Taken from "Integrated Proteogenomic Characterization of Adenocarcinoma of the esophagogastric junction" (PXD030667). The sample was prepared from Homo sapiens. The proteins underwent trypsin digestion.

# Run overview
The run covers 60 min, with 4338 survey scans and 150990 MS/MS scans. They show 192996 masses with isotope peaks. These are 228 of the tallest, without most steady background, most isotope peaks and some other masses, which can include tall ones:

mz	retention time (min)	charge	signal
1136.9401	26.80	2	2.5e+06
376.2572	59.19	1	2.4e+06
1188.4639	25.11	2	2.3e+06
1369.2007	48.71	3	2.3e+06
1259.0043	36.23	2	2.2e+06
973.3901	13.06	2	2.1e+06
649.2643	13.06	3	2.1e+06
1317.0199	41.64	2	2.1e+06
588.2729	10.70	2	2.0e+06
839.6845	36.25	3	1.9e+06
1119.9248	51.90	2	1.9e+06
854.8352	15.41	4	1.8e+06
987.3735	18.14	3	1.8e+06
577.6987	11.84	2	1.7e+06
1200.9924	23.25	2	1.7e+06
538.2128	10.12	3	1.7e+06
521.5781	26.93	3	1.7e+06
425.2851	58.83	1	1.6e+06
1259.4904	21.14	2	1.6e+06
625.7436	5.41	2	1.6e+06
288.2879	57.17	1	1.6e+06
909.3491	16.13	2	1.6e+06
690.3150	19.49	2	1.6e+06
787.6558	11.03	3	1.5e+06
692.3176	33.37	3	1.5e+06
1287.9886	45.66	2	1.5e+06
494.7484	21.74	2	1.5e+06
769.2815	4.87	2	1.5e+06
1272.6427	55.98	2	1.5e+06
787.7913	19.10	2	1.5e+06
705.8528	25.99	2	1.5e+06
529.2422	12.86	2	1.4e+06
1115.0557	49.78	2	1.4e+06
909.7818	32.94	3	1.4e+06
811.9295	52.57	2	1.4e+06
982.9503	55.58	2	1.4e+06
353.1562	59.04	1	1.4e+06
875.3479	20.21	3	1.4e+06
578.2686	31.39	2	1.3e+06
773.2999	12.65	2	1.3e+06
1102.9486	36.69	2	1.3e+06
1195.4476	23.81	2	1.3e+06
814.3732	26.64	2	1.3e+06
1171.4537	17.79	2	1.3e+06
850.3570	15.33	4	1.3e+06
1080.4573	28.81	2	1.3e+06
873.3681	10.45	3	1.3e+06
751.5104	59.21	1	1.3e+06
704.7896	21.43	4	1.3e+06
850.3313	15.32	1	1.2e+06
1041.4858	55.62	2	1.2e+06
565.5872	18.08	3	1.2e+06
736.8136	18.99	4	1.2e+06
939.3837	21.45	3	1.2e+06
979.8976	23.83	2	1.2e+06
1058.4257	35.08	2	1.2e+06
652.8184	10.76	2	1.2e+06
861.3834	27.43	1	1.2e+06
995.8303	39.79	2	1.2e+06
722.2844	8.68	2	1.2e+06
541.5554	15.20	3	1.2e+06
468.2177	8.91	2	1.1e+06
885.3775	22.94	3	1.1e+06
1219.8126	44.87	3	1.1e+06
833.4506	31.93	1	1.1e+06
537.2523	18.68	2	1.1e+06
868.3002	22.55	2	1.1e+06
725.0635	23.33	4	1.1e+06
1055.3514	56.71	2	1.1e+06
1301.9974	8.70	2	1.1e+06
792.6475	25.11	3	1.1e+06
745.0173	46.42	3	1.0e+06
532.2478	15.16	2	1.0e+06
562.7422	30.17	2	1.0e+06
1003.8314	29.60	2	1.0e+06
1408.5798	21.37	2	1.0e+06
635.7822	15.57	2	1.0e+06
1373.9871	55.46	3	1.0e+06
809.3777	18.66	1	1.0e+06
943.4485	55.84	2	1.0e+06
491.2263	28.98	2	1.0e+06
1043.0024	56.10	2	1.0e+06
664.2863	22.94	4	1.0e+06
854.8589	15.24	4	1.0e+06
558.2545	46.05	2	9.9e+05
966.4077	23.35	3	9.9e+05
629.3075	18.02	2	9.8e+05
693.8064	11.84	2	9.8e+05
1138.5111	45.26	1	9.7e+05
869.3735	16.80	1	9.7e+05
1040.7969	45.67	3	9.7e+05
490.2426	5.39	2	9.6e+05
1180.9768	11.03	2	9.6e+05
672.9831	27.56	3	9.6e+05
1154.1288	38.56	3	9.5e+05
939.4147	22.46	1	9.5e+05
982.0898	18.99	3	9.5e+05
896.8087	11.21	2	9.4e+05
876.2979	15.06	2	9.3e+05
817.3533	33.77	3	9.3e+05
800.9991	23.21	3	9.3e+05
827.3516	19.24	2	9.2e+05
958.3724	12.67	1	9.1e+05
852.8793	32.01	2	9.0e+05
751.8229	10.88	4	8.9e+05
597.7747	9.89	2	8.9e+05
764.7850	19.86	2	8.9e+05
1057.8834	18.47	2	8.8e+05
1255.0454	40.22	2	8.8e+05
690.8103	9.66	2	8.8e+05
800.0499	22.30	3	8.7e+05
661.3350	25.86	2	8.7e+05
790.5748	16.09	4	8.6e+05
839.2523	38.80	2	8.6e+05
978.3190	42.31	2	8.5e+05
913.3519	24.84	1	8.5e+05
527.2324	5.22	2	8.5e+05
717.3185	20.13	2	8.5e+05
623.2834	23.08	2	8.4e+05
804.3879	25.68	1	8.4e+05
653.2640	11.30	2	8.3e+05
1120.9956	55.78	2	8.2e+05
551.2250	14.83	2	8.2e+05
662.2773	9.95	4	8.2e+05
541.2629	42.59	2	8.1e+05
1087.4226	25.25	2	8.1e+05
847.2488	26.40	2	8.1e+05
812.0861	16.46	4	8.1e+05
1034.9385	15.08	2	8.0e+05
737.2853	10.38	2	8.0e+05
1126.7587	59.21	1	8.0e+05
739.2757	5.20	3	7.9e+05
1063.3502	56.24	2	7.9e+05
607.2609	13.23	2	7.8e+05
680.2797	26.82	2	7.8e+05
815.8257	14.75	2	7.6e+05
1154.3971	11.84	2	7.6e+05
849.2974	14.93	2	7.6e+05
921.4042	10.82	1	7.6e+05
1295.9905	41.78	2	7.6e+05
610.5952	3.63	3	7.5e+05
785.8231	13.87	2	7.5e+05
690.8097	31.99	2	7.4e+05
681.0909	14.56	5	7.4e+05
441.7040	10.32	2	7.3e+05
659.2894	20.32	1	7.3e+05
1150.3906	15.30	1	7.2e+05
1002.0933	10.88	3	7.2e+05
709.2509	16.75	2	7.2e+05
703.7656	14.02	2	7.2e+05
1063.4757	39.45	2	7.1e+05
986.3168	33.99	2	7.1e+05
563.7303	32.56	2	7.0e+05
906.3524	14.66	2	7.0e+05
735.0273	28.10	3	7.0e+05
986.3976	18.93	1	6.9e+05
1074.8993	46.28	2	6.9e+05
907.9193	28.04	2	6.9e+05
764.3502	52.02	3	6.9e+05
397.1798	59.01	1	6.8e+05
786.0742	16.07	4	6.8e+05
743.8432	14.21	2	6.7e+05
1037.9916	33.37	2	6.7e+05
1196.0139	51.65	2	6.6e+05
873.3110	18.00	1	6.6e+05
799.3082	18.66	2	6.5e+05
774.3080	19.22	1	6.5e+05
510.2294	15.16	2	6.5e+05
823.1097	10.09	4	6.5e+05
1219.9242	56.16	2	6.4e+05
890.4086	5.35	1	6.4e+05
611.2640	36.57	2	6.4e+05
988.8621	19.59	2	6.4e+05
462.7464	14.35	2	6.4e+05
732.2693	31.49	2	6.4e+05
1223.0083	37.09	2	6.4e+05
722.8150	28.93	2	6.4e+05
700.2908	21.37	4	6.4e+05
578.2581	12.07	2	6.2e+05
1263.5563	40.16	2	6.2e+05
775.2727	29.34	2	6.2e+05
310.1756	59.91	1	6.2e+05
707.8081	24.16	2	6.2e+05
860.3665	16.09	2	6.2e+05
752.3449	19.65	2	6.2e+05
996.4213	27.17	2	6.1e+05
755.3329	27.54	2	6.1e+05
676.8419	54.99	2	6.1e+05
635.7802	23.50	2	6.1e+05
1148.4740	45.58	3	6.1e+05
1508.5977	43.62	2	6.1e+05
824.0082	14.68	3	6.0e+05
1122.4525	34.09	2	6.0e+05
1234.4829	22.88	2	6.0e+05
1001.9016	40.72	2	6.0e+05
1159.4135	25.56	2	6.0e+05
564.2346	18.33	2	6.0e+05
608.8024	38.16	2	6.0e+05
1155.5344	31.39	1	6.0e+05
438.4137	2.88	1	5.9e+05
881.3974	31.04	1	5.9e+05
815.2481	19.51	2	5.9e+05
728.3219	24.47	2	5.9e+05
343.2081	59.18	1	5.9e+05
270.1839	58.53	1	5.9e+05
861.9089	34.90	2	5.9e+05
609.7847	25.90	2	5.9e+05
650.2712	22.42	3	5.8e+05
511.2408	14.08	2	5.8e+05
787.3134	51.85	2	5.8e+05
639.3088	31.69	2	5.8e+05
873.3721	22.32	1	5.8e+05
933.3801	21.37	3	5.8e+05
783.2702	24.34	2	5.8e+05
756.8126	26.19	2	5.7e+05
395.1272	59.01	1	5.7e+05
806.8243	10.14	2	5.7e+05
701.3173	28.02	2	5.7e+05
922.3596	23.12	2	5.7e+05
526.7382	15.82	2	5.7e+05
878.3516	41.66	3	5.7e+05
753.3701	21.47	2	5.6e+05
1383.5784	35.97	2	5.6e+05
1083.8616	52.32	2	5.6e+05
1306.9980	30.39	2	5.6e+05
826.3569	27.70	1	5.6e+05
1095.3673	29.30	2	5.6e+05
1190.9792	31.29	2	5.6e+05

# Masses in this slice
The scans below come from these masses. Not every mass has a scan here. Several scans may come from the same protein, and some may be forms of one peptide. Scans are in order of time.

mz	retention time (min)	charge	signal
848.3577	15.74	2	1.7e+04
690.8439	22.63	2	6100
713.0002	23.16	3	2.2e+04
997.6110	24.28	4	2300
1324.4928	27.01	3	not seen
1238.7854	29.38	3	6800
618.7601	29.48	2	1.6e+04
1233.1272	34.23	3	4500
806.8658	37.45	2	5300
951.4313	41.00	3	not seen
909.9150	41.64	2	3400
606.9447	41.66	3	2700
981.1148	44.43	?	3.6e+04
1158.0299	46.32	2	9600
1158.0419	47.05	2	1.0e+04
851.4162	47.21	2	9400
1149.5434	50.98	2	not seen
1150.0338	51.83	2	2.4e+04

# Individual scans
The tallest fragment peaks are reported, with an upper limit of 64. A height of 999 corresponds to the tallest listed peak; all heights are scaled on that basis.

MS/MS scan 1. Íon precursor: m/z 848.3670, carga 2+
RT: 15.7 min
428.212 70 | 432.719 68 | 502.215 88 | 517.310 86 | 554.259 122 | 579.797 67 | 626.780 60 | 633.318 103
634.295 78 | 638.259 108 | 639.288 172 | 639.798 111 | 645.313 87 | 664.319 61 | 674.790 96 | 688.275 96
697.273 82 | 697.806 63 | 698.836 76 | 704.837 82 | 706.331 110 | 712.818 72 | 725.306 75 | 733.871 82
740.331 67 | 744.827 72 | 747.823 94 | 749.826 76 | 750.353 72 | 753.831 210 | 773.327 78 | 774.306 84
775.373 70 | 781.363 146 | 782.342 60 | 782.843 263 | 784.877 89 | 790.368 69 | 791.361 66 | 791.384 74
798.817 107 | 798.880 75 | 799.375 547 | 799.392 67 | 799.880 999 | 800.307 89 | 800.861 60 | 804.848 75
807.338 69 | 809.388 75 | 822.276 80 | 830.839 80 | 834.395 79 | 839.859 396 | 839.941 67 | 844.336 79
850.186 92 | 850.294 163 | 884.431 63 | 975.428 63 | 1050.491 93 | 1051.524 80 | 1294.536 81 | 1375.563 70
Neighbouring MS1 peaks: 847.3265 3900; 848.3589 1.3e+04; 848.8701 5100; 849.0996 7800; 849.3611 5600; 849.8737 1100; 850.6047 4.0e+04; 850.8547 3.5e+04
Assignments: y7 (706.331), y8 (834.395), y12++ (664.319), y13++ (747.823), y14++ (804.848), b13++ (753.831), b14++ (782.342), y13-H3PO4++ (698.836), b7-H2O (844.336), b10-H3PO4++ (554.259), b11-NH3++ (638.259), b12-H2O (1375.563), b12-H2O++ (688.275), b13-H3PO4++ (704.837), b13-H2O++ (744.827), b14-H2O++ (773.327), parent-H3PO4++ (799.375), parent-NH3++ (839.859), parent-H3PO4++ isotope (799.880)
Peptide candidates:
  SNS[Phospho]LDKHQQSSTLGN, weak, 55%
  S[Phospho]NSLDKHQQSSTLGN, very weak, 25%
  SNSLDKHQQS[Phospho]STLGN, very weak, 5%
Positional isomers that this scan does not fully resolve.

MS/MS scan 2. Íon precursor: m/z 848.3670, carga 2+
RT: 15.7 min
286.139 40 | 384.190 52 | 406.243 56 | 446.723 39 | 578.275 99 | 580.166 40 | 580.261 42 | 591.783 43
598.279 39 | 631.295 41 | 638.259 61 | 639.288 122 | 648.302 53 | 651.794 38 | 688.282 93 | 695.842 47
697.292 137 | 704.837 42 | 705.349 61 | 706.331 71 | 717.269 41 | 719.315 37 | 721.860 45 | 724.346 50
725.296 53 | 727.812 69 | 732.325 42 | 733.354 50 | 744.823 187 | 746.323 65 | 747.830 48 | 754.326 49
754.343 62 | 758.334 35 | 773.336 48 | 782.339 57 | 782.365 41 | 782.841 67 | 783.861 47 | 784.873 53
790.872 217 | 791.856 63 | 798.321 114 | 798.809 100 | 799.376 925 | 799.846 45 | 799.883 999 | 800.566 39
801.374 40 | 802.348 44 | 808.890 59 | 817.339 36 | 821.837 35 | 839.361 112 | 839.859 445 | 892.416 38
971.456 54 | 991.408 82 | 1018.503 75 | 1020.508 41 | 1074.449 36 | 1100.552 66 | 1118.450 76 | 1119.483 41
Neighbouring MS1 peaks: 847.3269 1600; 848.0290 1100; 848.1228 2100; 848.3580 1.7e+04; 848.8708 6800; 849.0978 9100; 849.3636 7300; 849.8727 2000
Assignments: y6 (578.275), y7 (706.331), y9 (971.456), y13++ (747.830), b6 (725.296), b9 (1118.450), b12++ (697.292), b14++ (782.339), y3-NH3 (286.139), b4-H3PO4 (384.190), b5-NH3 (580.166), b8-H3PO4 (892.416), b8-H3PO4++ (446.723), b11-NH3++ (638.259), b12-H3PO4++ (648.302), b12-H2O++ (688.282), b13-H3PO4++ (704.837), b13-H2O++ (744.823), b14-H3PO4++ (733.354), b14-H2O++ (773.336), parent-H3PO4++ (799.376), parent-H2O++ (839.361), parent-NH3++ (839.859), b14++ isotope (782.841), parent-H3PO4++ isotope (799.883)
Peptide candidates:
  SNS[Phospho]LDKHQQSSTLGN, moderate, 70%
  S[Phospho]NSLDKHQQSSTLGN, very weak, 30%
Positional isomers that this scan does not fully resolve.

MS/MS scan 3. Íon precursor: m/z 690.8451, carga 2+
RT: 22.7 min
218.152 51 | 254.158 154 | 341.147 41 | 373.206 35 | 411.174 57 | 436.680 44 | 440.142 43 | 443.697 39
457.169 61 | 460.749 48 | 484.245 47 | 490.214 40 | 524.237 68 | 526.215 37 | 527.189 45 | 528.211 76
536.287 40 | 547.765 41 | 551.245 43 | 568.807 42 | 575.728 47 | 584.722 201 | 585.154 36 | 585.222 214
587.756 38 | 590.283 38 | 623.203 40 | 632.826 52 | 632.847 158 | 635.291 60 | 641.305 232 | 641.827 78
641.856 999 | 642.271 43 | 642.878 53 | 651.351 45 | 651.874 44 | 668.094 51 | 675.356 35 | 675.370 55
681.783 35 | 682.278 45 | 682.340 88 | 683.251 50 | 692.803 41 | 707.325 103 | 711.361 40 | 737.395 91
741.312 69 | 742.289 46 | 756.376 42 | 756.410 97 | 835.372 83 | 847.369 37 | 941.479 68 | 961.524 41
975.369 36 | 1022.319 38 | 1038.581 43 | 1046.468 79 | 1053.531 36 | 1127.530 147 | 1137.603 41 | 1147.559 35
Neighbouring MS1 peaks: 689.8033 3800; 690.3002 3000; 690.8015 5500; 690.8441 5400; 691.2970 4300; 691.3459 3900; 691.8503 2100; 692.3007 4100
Assignments: y2 (218.152), y6 (675.370), y10 (1127.530), b2 (254.158), b5 (635.291), b7 (835.372), b7-H3PO4 (737.395), b9-H2O (1046.468), b9-NH3++ (524.237), b11-H3PO4++ (568.807), parent-H3PO4++ (641.856), parent-NH3++ (682.340)
Peptide candidates:
  RPS[Phospho]TIAEQTVAK, moderate, 65%
  RPST[Phospho]IAEQTVAK, very weak, 30%
Positional isomers that this scan does not fully resolve.

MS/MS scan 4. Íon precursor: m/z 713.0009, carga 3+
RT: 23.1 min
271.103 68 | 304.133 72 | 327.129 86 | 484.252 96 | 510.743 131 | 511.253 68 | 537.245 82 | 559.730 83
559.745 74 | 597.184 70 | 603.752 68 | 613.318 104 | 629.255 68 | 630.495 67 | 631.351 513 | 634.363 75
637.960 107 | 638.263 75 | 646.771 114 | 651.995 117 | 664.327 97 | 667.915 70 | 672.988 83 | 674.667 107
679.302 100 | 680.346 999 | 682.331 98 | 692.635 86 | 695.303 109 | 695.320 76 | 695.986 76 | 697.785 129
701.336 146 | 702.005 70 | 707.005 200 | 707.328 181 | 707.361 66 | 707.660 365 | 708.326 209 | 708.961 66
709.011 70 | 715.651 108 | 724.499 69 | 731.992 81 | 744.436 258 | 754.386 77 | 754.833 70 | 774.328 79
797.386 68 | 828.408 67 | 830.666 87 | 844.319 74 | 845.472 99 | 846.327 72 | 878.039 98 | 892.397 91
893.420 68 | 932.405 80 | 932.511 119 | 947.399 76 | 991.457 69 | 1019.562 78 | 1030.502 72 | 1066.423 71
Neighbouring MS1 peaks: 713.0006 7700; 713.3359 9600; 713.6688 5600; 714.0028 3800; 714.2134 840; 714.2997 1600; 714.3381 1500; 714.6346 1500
Assignments: y6 (631.351), y7 (744.436), y8 (845.472), y9 (932.511), y10 (1019.562), y15++ (828.408), b5 (597.184), b9++ (559.730), b11++ (646.771), b17++ (932.405), b3-H3PO4 (271.103), b7-H2O (844.319), b9-H3PO4++ (510.743), b11-NH3++ (638.263), parent-H3PO4+++ (680.346), parent-H2O+++ (707.005), parent-NH3+++ (707.328), parent-NH3+++ isotope (707.660)
Peptide candidates:
  S[Phospho]NSLDKHQQSSTLGNSVVR, weak, 55%
  SNS[Phospho]LDKHQQSSTLGNSVVR, very weak, 35%
Positional isomers that this scan does not fully resolve.

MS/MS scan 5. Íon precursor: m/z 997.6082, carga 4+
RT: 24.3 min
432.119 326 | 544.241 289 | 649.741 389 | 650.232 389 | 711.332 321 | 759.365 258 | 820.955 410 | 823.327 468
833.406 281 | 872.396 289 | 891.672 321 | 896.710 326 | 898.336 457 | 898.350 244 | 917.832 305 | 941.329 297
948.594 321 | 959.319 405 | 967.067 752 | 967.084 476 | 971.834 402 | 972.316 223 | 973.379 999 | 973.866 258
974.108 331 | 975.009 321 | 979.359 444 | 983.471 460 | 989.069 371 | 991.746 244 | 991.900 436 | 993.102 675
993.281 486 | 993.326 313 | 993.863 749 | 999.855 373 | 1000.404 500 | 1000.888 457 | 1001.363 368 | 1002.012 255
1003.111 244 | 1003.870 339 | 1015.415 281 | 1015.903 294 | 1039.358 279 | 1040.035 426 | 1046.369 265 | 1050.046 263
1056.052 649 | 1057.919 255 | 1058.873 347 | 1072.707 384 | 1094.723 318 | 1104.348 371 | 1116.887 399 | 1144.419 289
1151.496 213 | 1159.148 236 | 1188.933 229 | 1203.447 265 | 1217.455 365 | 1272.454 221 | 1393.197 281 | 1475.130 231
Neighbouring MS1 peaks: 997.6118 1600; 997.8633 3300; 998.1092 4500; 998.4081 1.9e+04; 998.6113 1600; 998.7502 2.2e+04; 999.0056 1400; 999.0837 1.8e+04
Assignments: y6 (823.327), y24+++ (1039.358), b7 (872.396), b16++ (1046.369), b18++ (1188.933), b19++ (1217.455), y4-NH3 (544.241), parent-H2O++++ (993.102)
Peptide candidates:
  EKQEEEVDY[Phospho]ESEEEEEREGEENDDEDM[Oxidation]QEER, weak, 60%

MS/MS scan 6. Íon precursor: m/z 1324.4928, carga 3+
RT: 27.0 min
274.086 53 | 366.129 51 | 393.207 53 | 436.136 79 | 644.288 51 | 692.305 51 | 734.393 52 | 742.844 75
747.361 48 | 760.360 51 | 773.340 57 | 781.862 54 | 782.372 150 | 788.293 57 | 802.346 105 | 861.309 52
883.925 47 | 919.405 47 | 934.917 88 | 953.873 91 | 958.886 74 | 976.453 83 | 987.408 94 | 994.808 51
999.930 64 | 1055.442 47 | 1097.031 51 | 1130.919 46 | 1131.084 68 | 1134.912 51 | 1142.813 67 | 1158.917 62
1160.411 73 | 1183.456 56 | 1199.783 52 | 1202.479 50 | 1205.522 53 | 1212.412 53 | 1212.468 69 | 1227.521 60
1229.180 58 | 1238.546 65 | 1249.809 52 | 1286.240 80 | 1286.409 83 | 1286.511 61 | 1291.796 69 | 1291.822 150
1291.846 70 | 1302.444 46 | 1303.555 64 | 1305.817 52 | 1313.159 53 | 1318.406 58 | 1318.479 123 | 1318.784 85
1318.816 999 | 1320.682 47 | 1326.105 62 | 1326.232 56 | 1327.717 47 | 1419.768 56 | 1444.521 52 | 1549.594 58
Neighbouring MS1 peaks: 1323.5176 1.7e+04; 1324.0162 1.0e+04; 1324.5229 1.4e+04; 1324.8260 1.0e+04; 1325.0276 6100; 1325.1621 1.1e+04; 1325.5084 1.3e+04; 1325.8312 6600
Assignments: y5 (692.305), b5 (644.288), b6 (773.340), b8 (987.408), b12++ (788.293), b9-H2O (1212.468), parent-H3PO4+++ (1291.822), parent-H2O+++ (1318.479), parent-NH3+++ (1318.816)
Peptide candidates:
  EKQEEEVDY[Phospho]ESEEEEEREGEENDDEDMQEER, weak, 50%
  EKQEEEVDYES[Phospho]EEEEEREGEENDDEDMQEER, very weak, 10%
Positional isomers that this scan does not fully resolve.

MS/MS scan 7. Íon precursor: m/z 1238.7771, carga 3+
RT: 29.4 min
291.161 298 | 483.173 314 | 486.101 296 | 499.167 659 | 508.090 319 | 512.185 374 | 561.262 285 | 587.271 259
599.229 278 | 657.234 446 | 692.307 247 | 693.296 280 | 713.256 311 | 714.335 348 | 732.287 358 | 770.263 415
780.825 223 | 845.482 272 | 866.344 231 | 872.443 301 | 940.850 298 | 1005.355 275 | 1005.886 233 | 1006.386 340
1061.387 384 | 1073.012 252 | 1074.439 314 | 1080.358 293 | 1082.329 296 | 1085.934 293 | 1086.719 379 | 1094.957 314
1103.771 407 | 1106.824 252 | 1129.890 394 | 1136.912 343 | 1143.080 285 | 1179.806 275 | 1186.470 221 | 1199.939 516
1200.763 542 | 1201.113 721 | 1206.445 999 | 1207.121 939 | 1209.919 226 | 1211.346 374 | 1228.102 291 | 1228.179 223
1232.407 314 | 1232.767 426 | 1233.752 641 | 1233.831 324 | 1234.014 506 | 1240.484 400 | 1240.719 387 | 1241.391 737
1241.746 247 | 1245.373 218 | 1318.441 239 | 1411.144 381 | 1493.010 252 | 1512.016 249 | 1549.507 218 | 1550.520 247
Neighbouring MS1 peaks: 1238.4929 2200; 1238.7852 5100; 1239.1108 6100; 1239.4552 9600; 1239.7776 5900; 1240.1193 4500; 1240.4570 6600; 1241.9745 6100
Assignments: y4 (561.262), y5 (692.307), y15++ (940.850), y23++ (1493.010), y24++ (1550.520), b10 (1318.441), b24++ (1512.016), y17-NH3++ (1061.387), b4-NH3 (499.167), b6-NH3 (713.256), b17-NH3++ (1080.358), parent-H2O+++ (1232.767)
Peptide candidates:
  QEEEVDY[Phospho]ESEEEEEREGEENDDEDMQEER, weak, 55%

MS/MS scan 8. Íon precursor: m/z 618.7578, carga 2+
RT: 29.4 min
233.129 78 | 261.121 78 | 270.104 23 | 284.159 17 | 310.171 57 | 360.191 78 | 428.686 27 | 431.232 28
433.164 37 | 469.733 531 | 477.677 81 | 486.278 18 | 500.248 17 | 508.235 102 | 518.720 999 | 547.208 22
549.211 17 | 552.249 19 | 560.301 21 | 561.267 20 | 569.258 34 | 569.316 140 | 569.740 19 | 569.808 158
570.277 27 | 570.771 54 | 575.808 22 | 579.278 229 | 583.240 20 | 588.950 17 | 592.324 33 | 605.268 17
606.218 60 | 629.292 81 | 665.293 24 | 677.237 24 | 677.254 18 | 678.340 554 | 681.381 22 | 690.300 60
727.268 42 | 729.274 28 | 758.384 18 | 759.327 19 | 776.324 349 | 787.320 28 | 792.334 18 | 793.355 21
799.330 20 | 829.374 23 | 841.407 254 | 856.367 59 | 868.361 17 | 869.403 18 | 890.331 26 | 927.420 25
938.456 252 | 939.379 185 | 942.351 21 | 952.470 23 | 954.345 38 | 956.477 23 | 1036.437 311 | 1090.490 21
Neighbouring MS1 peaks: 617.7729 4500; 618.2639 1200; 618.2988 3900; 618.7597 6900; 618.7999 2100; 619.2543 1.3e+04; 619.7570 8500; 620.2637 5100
Assignments: y2 (310.171), y4 (606.218), y5 (677.254), y6 (776.324), y7 (939.379), y8 (1036.437), y8++ (518.720), y9++ (583.240), y4-H3PO4 (508.235), y5-H3PO4 (579.278), y6-H3PO4 (678.340), y7-H3PO4 (841.407), y8-H3PO4 (938.456), y8-H3PO4++ (469.733), b8-H3PO4 (829.374), internal-PY-CO (233.129), internal-PY (261.121), internal-PYV (360.191), internal-PYVAS[Phospho]E (727.268)
Peptide candidates:
  AEPYVAS[Phospho]EYK, very strong, 99%

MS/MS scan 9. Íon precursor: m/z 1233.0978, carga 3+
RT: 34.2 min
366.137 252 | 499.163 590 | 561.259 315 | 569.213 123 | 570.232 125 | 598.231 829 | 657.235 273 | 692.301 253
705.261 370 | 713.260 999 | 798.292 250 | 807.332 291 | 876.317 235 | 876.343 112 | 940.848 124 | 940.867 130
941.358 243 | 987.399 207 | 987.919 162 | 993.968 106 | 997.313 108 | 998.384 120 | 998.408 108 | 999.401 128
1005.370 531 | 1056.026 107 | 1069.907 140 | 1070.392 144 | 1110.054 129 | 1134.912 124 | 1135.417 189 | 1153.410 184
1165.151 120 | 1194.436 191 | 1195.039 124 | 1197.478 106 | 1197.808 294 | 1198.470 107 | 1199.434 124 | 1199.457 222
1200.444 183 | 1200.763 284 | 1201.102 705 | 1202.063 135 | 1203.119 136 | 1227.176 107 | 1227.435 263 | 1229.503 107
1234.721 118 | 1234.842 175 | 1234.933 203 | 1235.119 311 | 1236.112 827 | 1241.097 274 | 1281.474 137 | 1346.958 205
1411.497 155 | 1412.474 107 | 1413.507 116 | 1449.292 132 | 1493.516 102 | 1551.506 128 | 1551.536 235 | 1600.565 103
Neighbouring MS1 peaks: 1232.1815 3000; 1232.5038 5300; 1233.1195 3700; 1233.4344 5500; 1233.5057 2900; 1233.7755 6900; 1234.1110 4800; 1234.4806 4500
Assignments: y4 (561.259), y5 (692.301), y6 (807.332), y11++ (705.261), y13++ (798.292), y15++ (940.867), y17++ (1069.907), y21++ (1346.958), y22++ (1411.497), y26+++ (1110.054), b4 (499.163), b5 (598.231), b6 (713.260), b7 (876.317), b8 (1005.370), parent-H3PO4+++ (1200.444), parent-NH3+++ (1227.435)
Peptide candidates:
  [Gln->pyro-Glu]-QEEEVDYES[Phospho]EEEEEREGEENDDEDMQEER, strong, 90%

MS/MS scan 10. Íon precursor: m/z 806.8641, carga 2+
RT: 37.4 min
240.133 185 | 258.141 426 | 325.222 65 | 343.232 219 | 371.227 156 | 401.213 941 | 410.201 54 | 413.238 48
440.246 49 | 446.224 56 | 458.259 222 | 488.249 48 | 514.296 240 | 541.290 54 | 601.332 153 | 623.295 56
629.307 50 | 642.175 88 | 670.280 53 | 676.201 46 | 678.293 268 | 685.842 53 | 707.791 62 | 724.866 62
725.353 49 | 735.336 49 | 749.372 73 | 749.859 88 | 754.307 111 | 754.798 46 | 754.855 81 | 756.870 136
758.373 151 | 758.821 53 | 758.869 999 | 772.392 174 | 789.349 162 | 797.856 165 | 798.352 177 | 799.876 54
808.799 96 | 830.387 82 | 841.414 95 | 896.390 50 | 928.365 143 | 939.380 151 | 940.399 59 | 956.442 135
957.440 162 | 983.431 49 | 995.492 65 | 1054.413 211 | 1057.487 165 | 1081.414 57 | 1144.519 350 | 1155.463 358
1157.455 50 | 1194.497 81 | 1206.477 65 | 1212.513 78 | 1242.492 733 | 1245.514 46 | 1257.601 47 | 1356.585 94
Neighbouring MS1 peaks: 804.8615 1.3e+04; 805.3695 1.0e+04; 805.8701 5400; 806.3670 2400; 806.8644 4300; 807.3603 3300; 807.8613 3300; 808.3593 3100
Assignments: y3 (401.213), y4 (514.296), y5 (601.332), y7 (772.392), y8 (939.380), y9 (1054.413), y10 (1155.463), y11 (1242.492), y12++ (678.293), b3 (258.141), b4 (371.227), b5 (458.259), b12 (1212.513), y8-H3PO4 (841.414), y9-H3PO4 (956.442), y10-H3PO4 (1057.487), y11-H3PO4 (1144.519), y12-H3PO4 (1257.601), y12-H3PO4++ (629.307), y13-H3PO4++ (685.842), b3-H2O (240.133), b5-H2O (440.246), b6-H2O (541.290), b11-H2O (1081.414), b12-H2O (1194.497), a4 (343.232), parent-H2O++ (797.856), parent-NH3++ (798.352), y9-H3PO4 isotope (957.440)
Peptide candidates:
  GSLISTDS[Phospho]GNSLPER, very strong, 99%

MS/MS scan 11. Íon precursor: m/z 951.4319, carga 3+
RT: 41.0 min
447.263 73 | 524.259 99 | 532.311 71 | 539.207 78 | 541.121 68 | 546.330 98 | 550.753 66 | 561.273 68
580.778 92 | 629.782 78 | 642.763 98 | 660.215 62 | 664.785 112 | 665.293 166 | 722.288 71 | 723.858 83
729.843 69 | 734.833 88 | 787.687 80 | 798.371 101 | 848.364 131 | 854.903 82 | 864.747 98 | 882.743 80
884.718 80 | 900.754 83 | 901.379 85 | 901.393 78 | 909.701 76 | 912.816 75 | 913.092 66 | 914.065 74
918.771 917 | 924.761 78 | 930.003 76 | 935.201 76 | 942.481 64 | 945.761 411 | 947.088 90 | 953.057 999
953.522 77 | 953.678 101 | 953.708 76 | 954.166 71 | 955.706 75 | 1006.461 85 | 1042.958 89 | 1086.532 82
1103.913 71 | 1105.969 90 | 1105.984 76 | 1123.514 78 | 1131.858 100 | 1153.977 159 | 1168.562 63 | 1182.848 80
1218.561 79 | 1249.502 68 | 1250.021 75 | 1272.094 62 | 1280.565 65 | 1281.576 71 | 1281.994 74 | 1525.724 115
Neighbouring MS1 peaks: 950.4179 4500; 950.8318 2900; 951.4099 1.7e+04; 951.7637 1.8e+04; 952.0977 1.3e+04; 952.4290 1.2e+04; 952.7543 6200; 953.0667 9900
Assignments: y5 (532.311), y12++ (664.785), y13++ (722.288), y20++ (1153.977), y22+++ (848.364), b4 (447.263), b5 (546.330), b17++ (1006.461), b21-H3PO4++ (1168.562), b23-H2O++ (1280.565), parent-H3PO4+++ (918.771), parent-NH3+++ (945.761)
Peptide candidates:
  LPVHVYEVDEEVDKDEDAAS[Phospho]LGSQK, moderate, 70%
  LPVHVYEVDEEVDKDEDAASLGS[Phospho]QK, very weak, 10%
  LPVHVY[Phospho]EVDEEVDKDEDAASLGSQK, very weak, 5%
Positional isomers that this scan does not fully resolve.

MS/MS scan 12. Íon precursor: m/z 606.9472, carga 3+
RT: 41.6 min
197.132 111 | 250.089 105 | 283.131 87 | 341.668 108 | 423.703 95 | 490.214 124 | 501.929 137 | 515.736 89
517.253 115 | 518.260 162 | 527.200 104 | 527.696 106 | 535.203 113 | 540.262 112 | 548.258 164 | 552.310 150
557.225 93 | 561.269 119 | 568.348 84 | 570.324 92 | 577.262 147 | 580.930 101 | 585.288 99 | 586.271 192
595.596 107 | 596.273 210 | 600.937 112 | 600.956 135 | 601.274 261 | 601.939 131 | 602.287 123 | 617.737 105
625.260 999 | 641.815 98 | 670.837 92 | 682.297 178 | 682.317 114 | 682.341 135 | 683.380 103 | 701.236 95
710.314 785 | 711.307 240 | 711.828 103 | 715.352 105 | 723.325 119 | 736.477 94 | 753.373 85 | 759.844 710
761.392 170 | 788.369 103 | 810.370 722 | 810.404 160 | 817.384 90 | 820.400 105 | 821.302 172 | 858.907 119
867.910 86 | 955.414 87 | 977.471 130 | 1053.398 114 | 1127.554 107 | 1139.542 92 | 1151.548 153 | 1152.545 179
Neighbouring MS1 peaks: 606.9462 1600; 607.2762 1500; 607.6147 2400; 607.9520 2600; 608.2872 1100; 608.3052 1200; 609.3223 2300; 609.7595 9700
Assignments: y4 (517.253), y6 (821.302), y8 (1053.398), y8++ (527.200), y10++ (625.260), y12++ (710.314), y13++ (759.844), y14++ (810.370), b6 (570.324), y5-H3PO4 (586.271), y6-H3PO4 (723.325), y8-H3PO4 (955.414), y10-H3PO4 (1151.548), y14-H3PO4++ (761.392), b6-H2O (552.310), parent-H2O+++ (600.937), parent-NH3+++ (601.274), y10-H3PO4 isotope (1152.545)
Peptide candidates:
  AQTVGLPVTMHS[Phospho]PNMR, very strong, 99%

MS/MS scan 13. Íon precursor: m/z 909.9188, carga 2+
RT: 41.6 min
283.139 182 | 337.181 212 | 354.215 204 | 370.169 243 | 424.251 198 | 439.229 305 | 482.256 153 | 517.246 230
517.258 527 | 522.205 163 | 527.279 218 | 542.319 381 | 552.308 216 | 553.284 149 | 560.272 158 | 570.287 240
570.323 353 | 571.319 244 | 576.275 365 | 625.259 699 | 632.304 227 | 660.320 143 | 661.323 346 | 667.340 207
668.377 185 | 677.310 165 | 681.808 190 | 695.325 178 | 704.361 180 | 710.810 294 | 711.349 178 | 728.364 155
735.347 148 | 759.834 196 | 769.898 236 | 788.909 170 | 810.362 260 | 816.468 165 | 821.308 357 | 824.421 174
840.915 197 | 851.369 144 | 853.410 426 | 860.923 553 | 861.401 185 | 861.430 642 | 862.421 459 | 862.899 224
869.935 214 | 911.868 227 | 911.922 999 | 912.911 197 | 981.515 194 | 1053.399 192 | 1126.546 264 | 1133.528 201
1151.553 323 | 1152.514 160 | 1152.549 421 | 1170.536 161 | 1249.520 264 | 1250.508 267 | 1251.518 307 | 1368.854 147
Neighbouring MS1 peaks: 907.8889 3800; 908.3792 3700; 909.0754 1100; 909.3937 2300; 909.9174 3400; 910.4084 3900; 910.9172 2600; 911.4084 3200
Same neutral mass as scan 12, in a different charge state and at about the same time. The peaks in common include scan 12's b6, y4, y6, y8, y10++ and y14++.
Assignments: y4 (517.258), y6 (821.308), y8 (1053.399), y10 (1249.520), y10++ (625.259), y11++ (681.808), y14++ (810.362), b6 (570.323), y10-H3PO4 (1151.553), y10-H3PO4++ (576.275), y12-H3PO4++ (661.323), b3-H2O (283.139), b5-H2O (439.229), b6-H2O (552.308), b10-NH3 (981.515), parent-H3PO4++ (860.923), parent-H3PO4++ isotope (861.430), y10-H3PO4 isotope (1152.549)
Peptide candidates:
  AQTVGLPVTMHS[Phospho]PNMR, strong, 90%

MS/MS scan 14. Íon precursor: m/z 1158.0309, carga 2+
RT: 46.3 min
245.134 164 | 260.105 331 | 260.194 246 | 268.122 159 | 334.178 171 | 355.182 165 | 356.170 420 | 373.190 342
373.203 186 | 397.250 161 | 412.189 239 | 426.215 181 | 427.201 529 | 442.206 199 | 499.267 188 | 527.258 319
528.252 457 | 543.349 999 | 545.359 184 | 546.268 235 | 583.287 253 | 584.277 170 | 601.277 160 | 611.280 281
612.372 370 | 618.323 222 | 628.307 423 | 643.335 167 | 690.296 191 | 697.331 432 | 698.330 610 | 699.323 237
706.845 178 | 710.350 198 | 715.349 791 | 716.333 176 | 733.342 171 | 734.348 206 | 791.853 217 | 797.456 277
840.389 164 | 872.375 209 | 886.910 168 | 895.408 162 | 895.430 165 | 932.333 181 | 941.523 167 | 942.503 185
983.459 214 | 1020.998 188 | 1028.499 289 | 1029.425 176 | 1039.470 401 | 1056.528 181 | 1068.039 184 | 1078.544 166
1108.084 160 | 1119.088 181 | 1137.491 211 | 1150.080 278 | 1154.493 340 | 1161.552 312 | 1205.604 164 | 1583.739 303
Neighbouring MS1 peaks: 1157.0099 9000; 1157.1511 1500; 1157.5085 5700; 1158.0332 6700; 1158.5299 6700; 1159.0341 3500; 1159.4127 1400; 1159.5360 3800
Assignments: y2 (260.194), y5 (543.349), y6 (710.350), y8 (895.430), y10 (1039.470), y11 (1154.493), y15++ (791.853), y20++ (1028.499), b2 (260.105), b3 (373.190), b7 (733.342), b11 (1161.552), y6-H3PO4 (612.372), y8-H3PO4 (797.456), y10-H3PO4 (941.523), y11-H3PO4 (1056.528), y11-NH3 (1137.491), b3-H2O (355.182), b3-NH3 (356.170), b4-H2O (426.215), b4-NH3 (427.201), b5-H2O (527.258), b5-NH3 (528.252), b6-H2O (628.307), b7-H2O (715.349), b7-NH3 (716.333)
Peptide candidates:
  QMLATTSPALM[Oxidation]N[Deamidated]GSGQS[Phospho]PSVLK, strong, 90%

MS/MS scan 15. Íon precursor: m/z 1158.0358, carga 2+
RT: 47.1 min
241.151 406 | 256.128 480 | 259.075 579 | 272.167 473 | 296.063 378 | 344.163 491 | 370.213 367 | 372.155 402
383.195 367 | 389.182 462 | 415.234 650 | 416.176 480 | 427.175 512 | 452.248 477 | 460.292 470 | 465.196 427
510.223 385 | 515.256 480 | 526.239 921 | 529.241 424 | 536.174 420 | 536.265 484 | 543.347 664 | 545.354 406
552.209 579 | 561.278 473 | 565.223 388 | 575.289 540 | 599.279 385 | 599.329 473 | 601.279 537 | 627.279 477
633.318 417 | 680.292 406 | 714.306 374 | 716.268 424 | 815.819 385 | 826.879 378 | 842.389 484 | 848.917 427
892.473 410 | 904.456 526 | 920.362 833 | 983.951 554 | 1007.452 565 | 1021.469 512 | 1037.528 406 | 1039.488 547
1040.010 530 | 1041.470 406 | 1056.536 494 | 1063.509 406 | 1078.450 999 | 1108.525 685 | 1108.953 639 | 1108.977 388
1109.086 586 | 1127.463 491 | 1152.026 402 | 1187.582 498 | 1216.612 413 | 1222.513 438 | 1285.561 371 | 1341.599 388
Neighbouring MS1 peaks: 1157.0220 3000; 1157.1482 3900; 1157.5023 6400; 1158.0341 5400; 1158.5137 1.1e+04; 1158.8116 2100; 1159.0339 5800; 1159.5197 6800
Assignments: no ion series assigned
Peptide candidates: unassigned

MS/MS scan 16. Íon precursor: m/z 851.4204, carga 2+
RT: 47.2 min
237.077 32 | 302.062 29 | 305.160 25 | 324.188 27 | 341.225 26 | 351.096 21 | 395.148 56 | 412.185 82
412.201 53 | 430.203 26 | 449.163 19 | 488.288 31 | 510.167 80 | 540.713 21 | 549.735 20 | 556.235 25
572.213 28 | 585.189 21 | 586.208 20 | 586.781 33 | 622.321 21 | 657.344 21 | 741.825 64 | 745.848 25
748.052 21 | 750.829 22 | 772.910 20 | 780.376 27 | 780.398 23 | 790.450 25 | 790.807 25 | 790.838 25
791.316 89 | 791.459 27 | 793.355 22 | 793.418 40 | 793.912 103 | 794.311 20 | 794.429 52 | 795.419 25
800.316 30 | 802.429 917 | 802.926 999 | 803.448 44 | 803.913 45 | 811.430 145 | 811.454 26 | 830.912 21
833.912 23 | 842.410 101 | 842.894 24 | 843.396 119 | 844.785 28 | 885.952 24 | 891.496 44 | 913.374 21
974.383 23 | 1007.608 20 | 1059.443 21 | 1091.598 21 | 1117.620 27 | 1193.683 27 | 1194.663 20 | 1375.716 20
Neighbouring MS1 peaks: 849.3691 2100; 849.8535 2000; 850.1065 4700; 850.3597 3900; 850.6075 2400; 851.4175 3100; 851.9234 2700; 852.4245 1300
Assignments: y7 (790.450), y8 (891.496), b3 (395.148), b4 (510.167), y2-NH3 (305.160), b4-H3PO4 (412.201), b7-NH3 (794.311), b10-NH3++ (540.713), parent-H3PO4++ (802.429), parent-H2O++ (842.410), parent-NH3++ (842.894), parent-H3PO4++ isotope (802.926)
Peptide candidates:
  RAS[Phospho]DTSLTQGIVAFR, weak, 50%
  RASDTS[Phospho]LTQGIVAFR, very weak, 25%
  RASDT[Phospho]SLTQGIVAFR, very weak, 15%
Positional isomers that this scan does not fully resolve.

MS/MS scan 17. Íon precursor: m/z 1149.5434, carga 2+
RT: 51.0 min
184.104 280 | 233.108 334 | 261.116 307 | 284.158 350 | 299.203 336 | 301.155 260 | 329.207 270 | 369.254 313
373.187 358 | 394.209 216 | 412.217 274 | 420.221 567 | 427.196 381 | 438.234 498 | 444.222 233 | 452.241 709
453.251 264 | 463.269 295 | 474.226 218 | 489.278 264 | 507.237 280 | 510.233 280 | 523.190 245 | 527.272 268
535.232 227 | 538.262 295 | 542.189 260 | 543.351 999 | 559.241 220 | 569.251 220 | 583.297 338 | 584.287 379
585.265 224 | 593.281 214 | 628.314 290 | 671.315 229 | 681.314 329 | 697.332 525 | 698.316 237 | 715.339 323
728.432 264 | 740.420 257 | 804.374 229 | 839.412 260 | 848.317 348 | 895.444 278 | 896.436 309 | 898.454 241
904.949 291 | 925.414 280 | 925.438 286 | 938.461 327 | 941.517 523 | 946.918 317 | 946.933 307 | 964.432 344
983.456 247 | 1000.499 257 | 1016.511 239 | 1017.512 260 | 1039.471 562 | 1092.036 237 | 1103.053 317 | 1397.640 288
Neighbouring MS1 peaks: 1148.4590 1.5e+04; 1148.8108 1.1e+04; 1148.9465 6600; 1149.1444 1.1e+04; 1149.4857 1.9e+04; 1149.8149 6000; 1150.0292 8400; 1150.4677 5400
Compared with scan 14, the neutral mass is about 16.97 Da lighter. The peaks in common include that scan's b3, y5 and y10.
Assignments: y5 (543.351), y10 (1039.471), y13 (1397.640), b3 (373.187), b4 (444.222), y7-H3PO4 (740.420), y9-H2O (964.432), y10-H3PO4 (941.517), b4-NH3 (427.196), b5-H2O (527.272), b6-H2O (628.314), b7-H2O (715.339), internal-PSV (284.158)
Peptide candidates:
  QMLATTSPALMNGSGQS[Phospho]PSVLK, strong, 85%

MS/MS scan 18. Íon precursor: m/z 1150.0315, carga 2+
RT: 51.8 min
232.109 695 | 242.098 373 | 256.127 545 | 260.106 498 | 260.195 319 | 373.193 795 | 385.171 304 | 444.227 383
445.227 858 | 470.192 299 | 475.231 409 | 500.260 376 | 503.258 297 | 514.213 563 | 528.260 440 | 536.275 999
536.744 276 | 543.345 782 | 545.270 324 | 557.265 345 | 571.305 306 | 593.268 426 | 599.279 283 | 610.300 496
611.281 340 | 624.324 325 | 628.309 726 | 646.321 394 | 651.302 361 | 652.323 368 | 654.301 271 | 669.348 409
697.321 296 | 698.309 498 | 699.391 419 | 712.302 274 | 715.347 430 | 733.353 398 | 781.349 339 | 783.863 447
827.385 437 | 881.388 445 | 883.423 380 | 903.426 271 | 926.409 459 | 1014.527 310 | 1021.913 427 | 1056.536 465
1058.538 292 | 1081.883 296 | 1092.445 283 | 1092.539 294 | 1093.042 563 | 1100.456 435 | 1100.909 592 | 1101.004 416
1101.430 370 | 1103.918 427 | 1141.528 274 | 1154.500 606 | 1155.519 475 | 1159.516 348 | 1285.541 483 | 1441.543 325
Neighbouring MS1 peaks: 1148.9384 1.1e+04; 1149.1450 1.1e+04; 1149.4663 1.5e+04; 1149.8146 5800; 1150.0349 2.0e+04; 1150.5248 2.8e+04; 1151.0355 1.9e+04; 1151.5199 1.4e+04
Against scan 17, this peptide measures about 0.98 Da heavier. The peaks in common include scan 17's b3, b4 and y5.
Assignments: y2 (260.195), y5 (543.345), y11 (1154.500), y12 (1285.541), y15++ (783.863), y16++ (827.385), b2 (260.106), b3 (373.193), b4 (444.227), b5 (545.270), b6 (646.321), b7 (733.353), b10 (1014.527), y11-H3PO4 (1056.536), b2-H2O (242.098), b6-H2O (628.309), b7-H2O (715.347), b9-H2O (883.423), a2 (232.109), parent-NH3++ (1141.528), internal-SPA (256.127)
Peptide candidates:
  QMLATTSPALMN[Deamidated]GS[Phospho]GQSPSVLK, moderate, 70%
  QMLATTSPALMNGS[Phospho]GQ[Deamidated]SPSVLK, very weak, 5%

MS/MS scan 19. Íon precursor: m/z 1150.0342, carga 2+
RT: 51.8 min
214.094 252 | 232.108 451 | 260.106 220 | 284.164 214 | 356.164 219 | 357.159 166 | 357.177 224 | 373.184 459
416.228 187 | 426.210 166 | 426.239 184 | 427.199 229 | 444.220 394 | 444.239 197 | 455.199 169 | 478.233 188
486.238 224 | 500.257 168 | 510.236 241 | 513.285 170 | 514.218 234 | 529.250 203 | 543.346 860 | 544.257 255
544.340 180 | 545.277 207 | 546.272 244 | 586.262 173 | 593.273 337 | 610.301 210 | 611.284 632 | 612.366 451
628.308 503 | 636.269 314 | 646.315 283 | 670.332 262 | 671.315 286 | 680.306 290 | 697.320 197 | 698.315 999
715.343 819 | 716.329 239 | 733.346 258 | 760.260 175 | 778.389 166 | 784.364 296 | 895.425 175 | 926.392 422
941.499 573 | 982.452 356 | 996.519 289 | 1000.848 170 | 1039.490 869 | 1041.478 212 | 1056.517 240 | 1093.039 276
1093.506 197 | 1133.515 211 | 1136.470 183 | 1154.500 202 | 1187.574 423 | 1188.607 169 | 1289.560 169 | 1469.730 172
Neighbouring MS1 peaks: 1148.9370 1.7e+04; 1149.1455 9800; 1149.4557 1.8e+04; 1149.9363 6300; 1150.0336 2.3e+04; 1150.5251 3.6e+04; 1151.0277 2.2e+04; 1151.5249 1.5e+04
Against scan 17, the neutral mass is about 0.98 Da heavier. Recurring here: scan 17's b3, b4, y5 and y10.
Assignments: y5 (543.346), y8 (895.425), y9 (982.452), y10 (1039.490), y11 (1154.500), b2 (260.106), b3 (373.184), b4 (444.220), b5 (545.277), b6 (646.315), b7 (733.346), y6-H3PO4 (612.366), y10-H3PO4 (941.499), y11-H3PO4 (1056.517), y11-H2O (1136.470), y12-H3PO4 (1187.574), y16-H3PO4++ (778.389), b3-NH3 (356.164), b4-H2O (426.210), b4-NH3 (427.199), b6-H2O (628.308), b7-H2O (715.343), b7-NH3 (716.329), b10-H2O (996.519), a2 (232.108), a4 (416.228), internal-TSPA (357.177)
Peptide candidates:
  QMLATTSPALMN[Deamidated]GSGQS[Phospho]PSVLK, strong, 90%

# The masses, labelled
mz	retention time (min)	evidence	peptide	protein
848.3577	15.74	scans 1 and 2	SNS[Phospho]LDKHQQSSTLGN (site uncertain)	DOCK9
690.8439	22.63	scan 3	RPS[Phospho]TIAEQTVAK (site uncertain)	SIK2
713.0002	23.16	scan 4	S[Phospho]NSLDKHQQSSTLGNSVVR (site uncertain)	DOCK9
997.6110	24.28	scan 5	EKQEEEVDY[Phospho]ESEEEEEREGEENDDEDM[Oxidation]QEER (uncertain)	POLR1A, if the peptide is right
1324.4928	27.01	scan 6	EKQEEEVDY[Phospho]ESEEEEEREGEENDDEDMQEER (uncertain)	POLR1A, if the peptide is right
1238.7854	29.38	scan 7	QEEEVDY[Phospho]ESEEEEEREGEENDDEDMQEER (uncertain)	POLR1A, if the peptide is right
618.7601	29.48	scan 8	AEPYVAS[Phospho]EYK	DOCK9
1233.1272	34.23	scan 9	[Gln->pyro-Glu]-QEEEVDYES[Phospho]EEEEEREGEENDDEDMQEER	POLR1A
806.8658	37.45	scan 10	GSLISTDS[Phospho]GNSLPER	DOCK9
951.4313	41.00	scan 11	LPVHVYEVDEEVDKDEDAAS[Phospho]LGSQK (site uncertain)	DOCK9
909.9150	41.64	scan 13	AQTVGLPVTMHS[Phospho]PNMR	SIK2
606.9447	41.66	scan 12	AQTVGLPVTMHS[Phospho]PNMR	SIK2
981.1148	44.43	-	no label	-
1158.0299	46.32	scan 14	QMLATTSPALM[Oxidation]N[Deamidated]GSGQS[Phospho]PSVLK	DOCK9
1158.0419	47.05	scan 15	no label	-
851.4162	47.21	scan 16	RAS[Phospho]DTSLTQGIVAFR (site uncertain)	SIK2
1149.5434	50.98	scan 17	QMLATTSPALMNGSGQS[Phospho]PSVLK	DOCK9
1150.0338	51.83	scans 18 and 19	QMLATTSPALMN[Deamidated]GSGQS[Phospho]PSVLK	DOCK9

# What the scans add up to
- Scans 1, 2, 4, 8, 10, 11, 14, 17 and 19: 6 peptides of Dedicator of cytokinesis protein 9 (DOCK9, Q9BZ29). These scans cover residues 148-172, 427-448, 921-930, 1254-1268 and 1273-1291 of its 2069 residues. Scan 18 may belong here too.
- Scans 3, 12, 13 and 16: 3 peptides of Serine/threonine-protein kinase SIK2 (SIK2, Q9H0K1). These scans cover residues 356-383 and 585-599 of its 926 residues.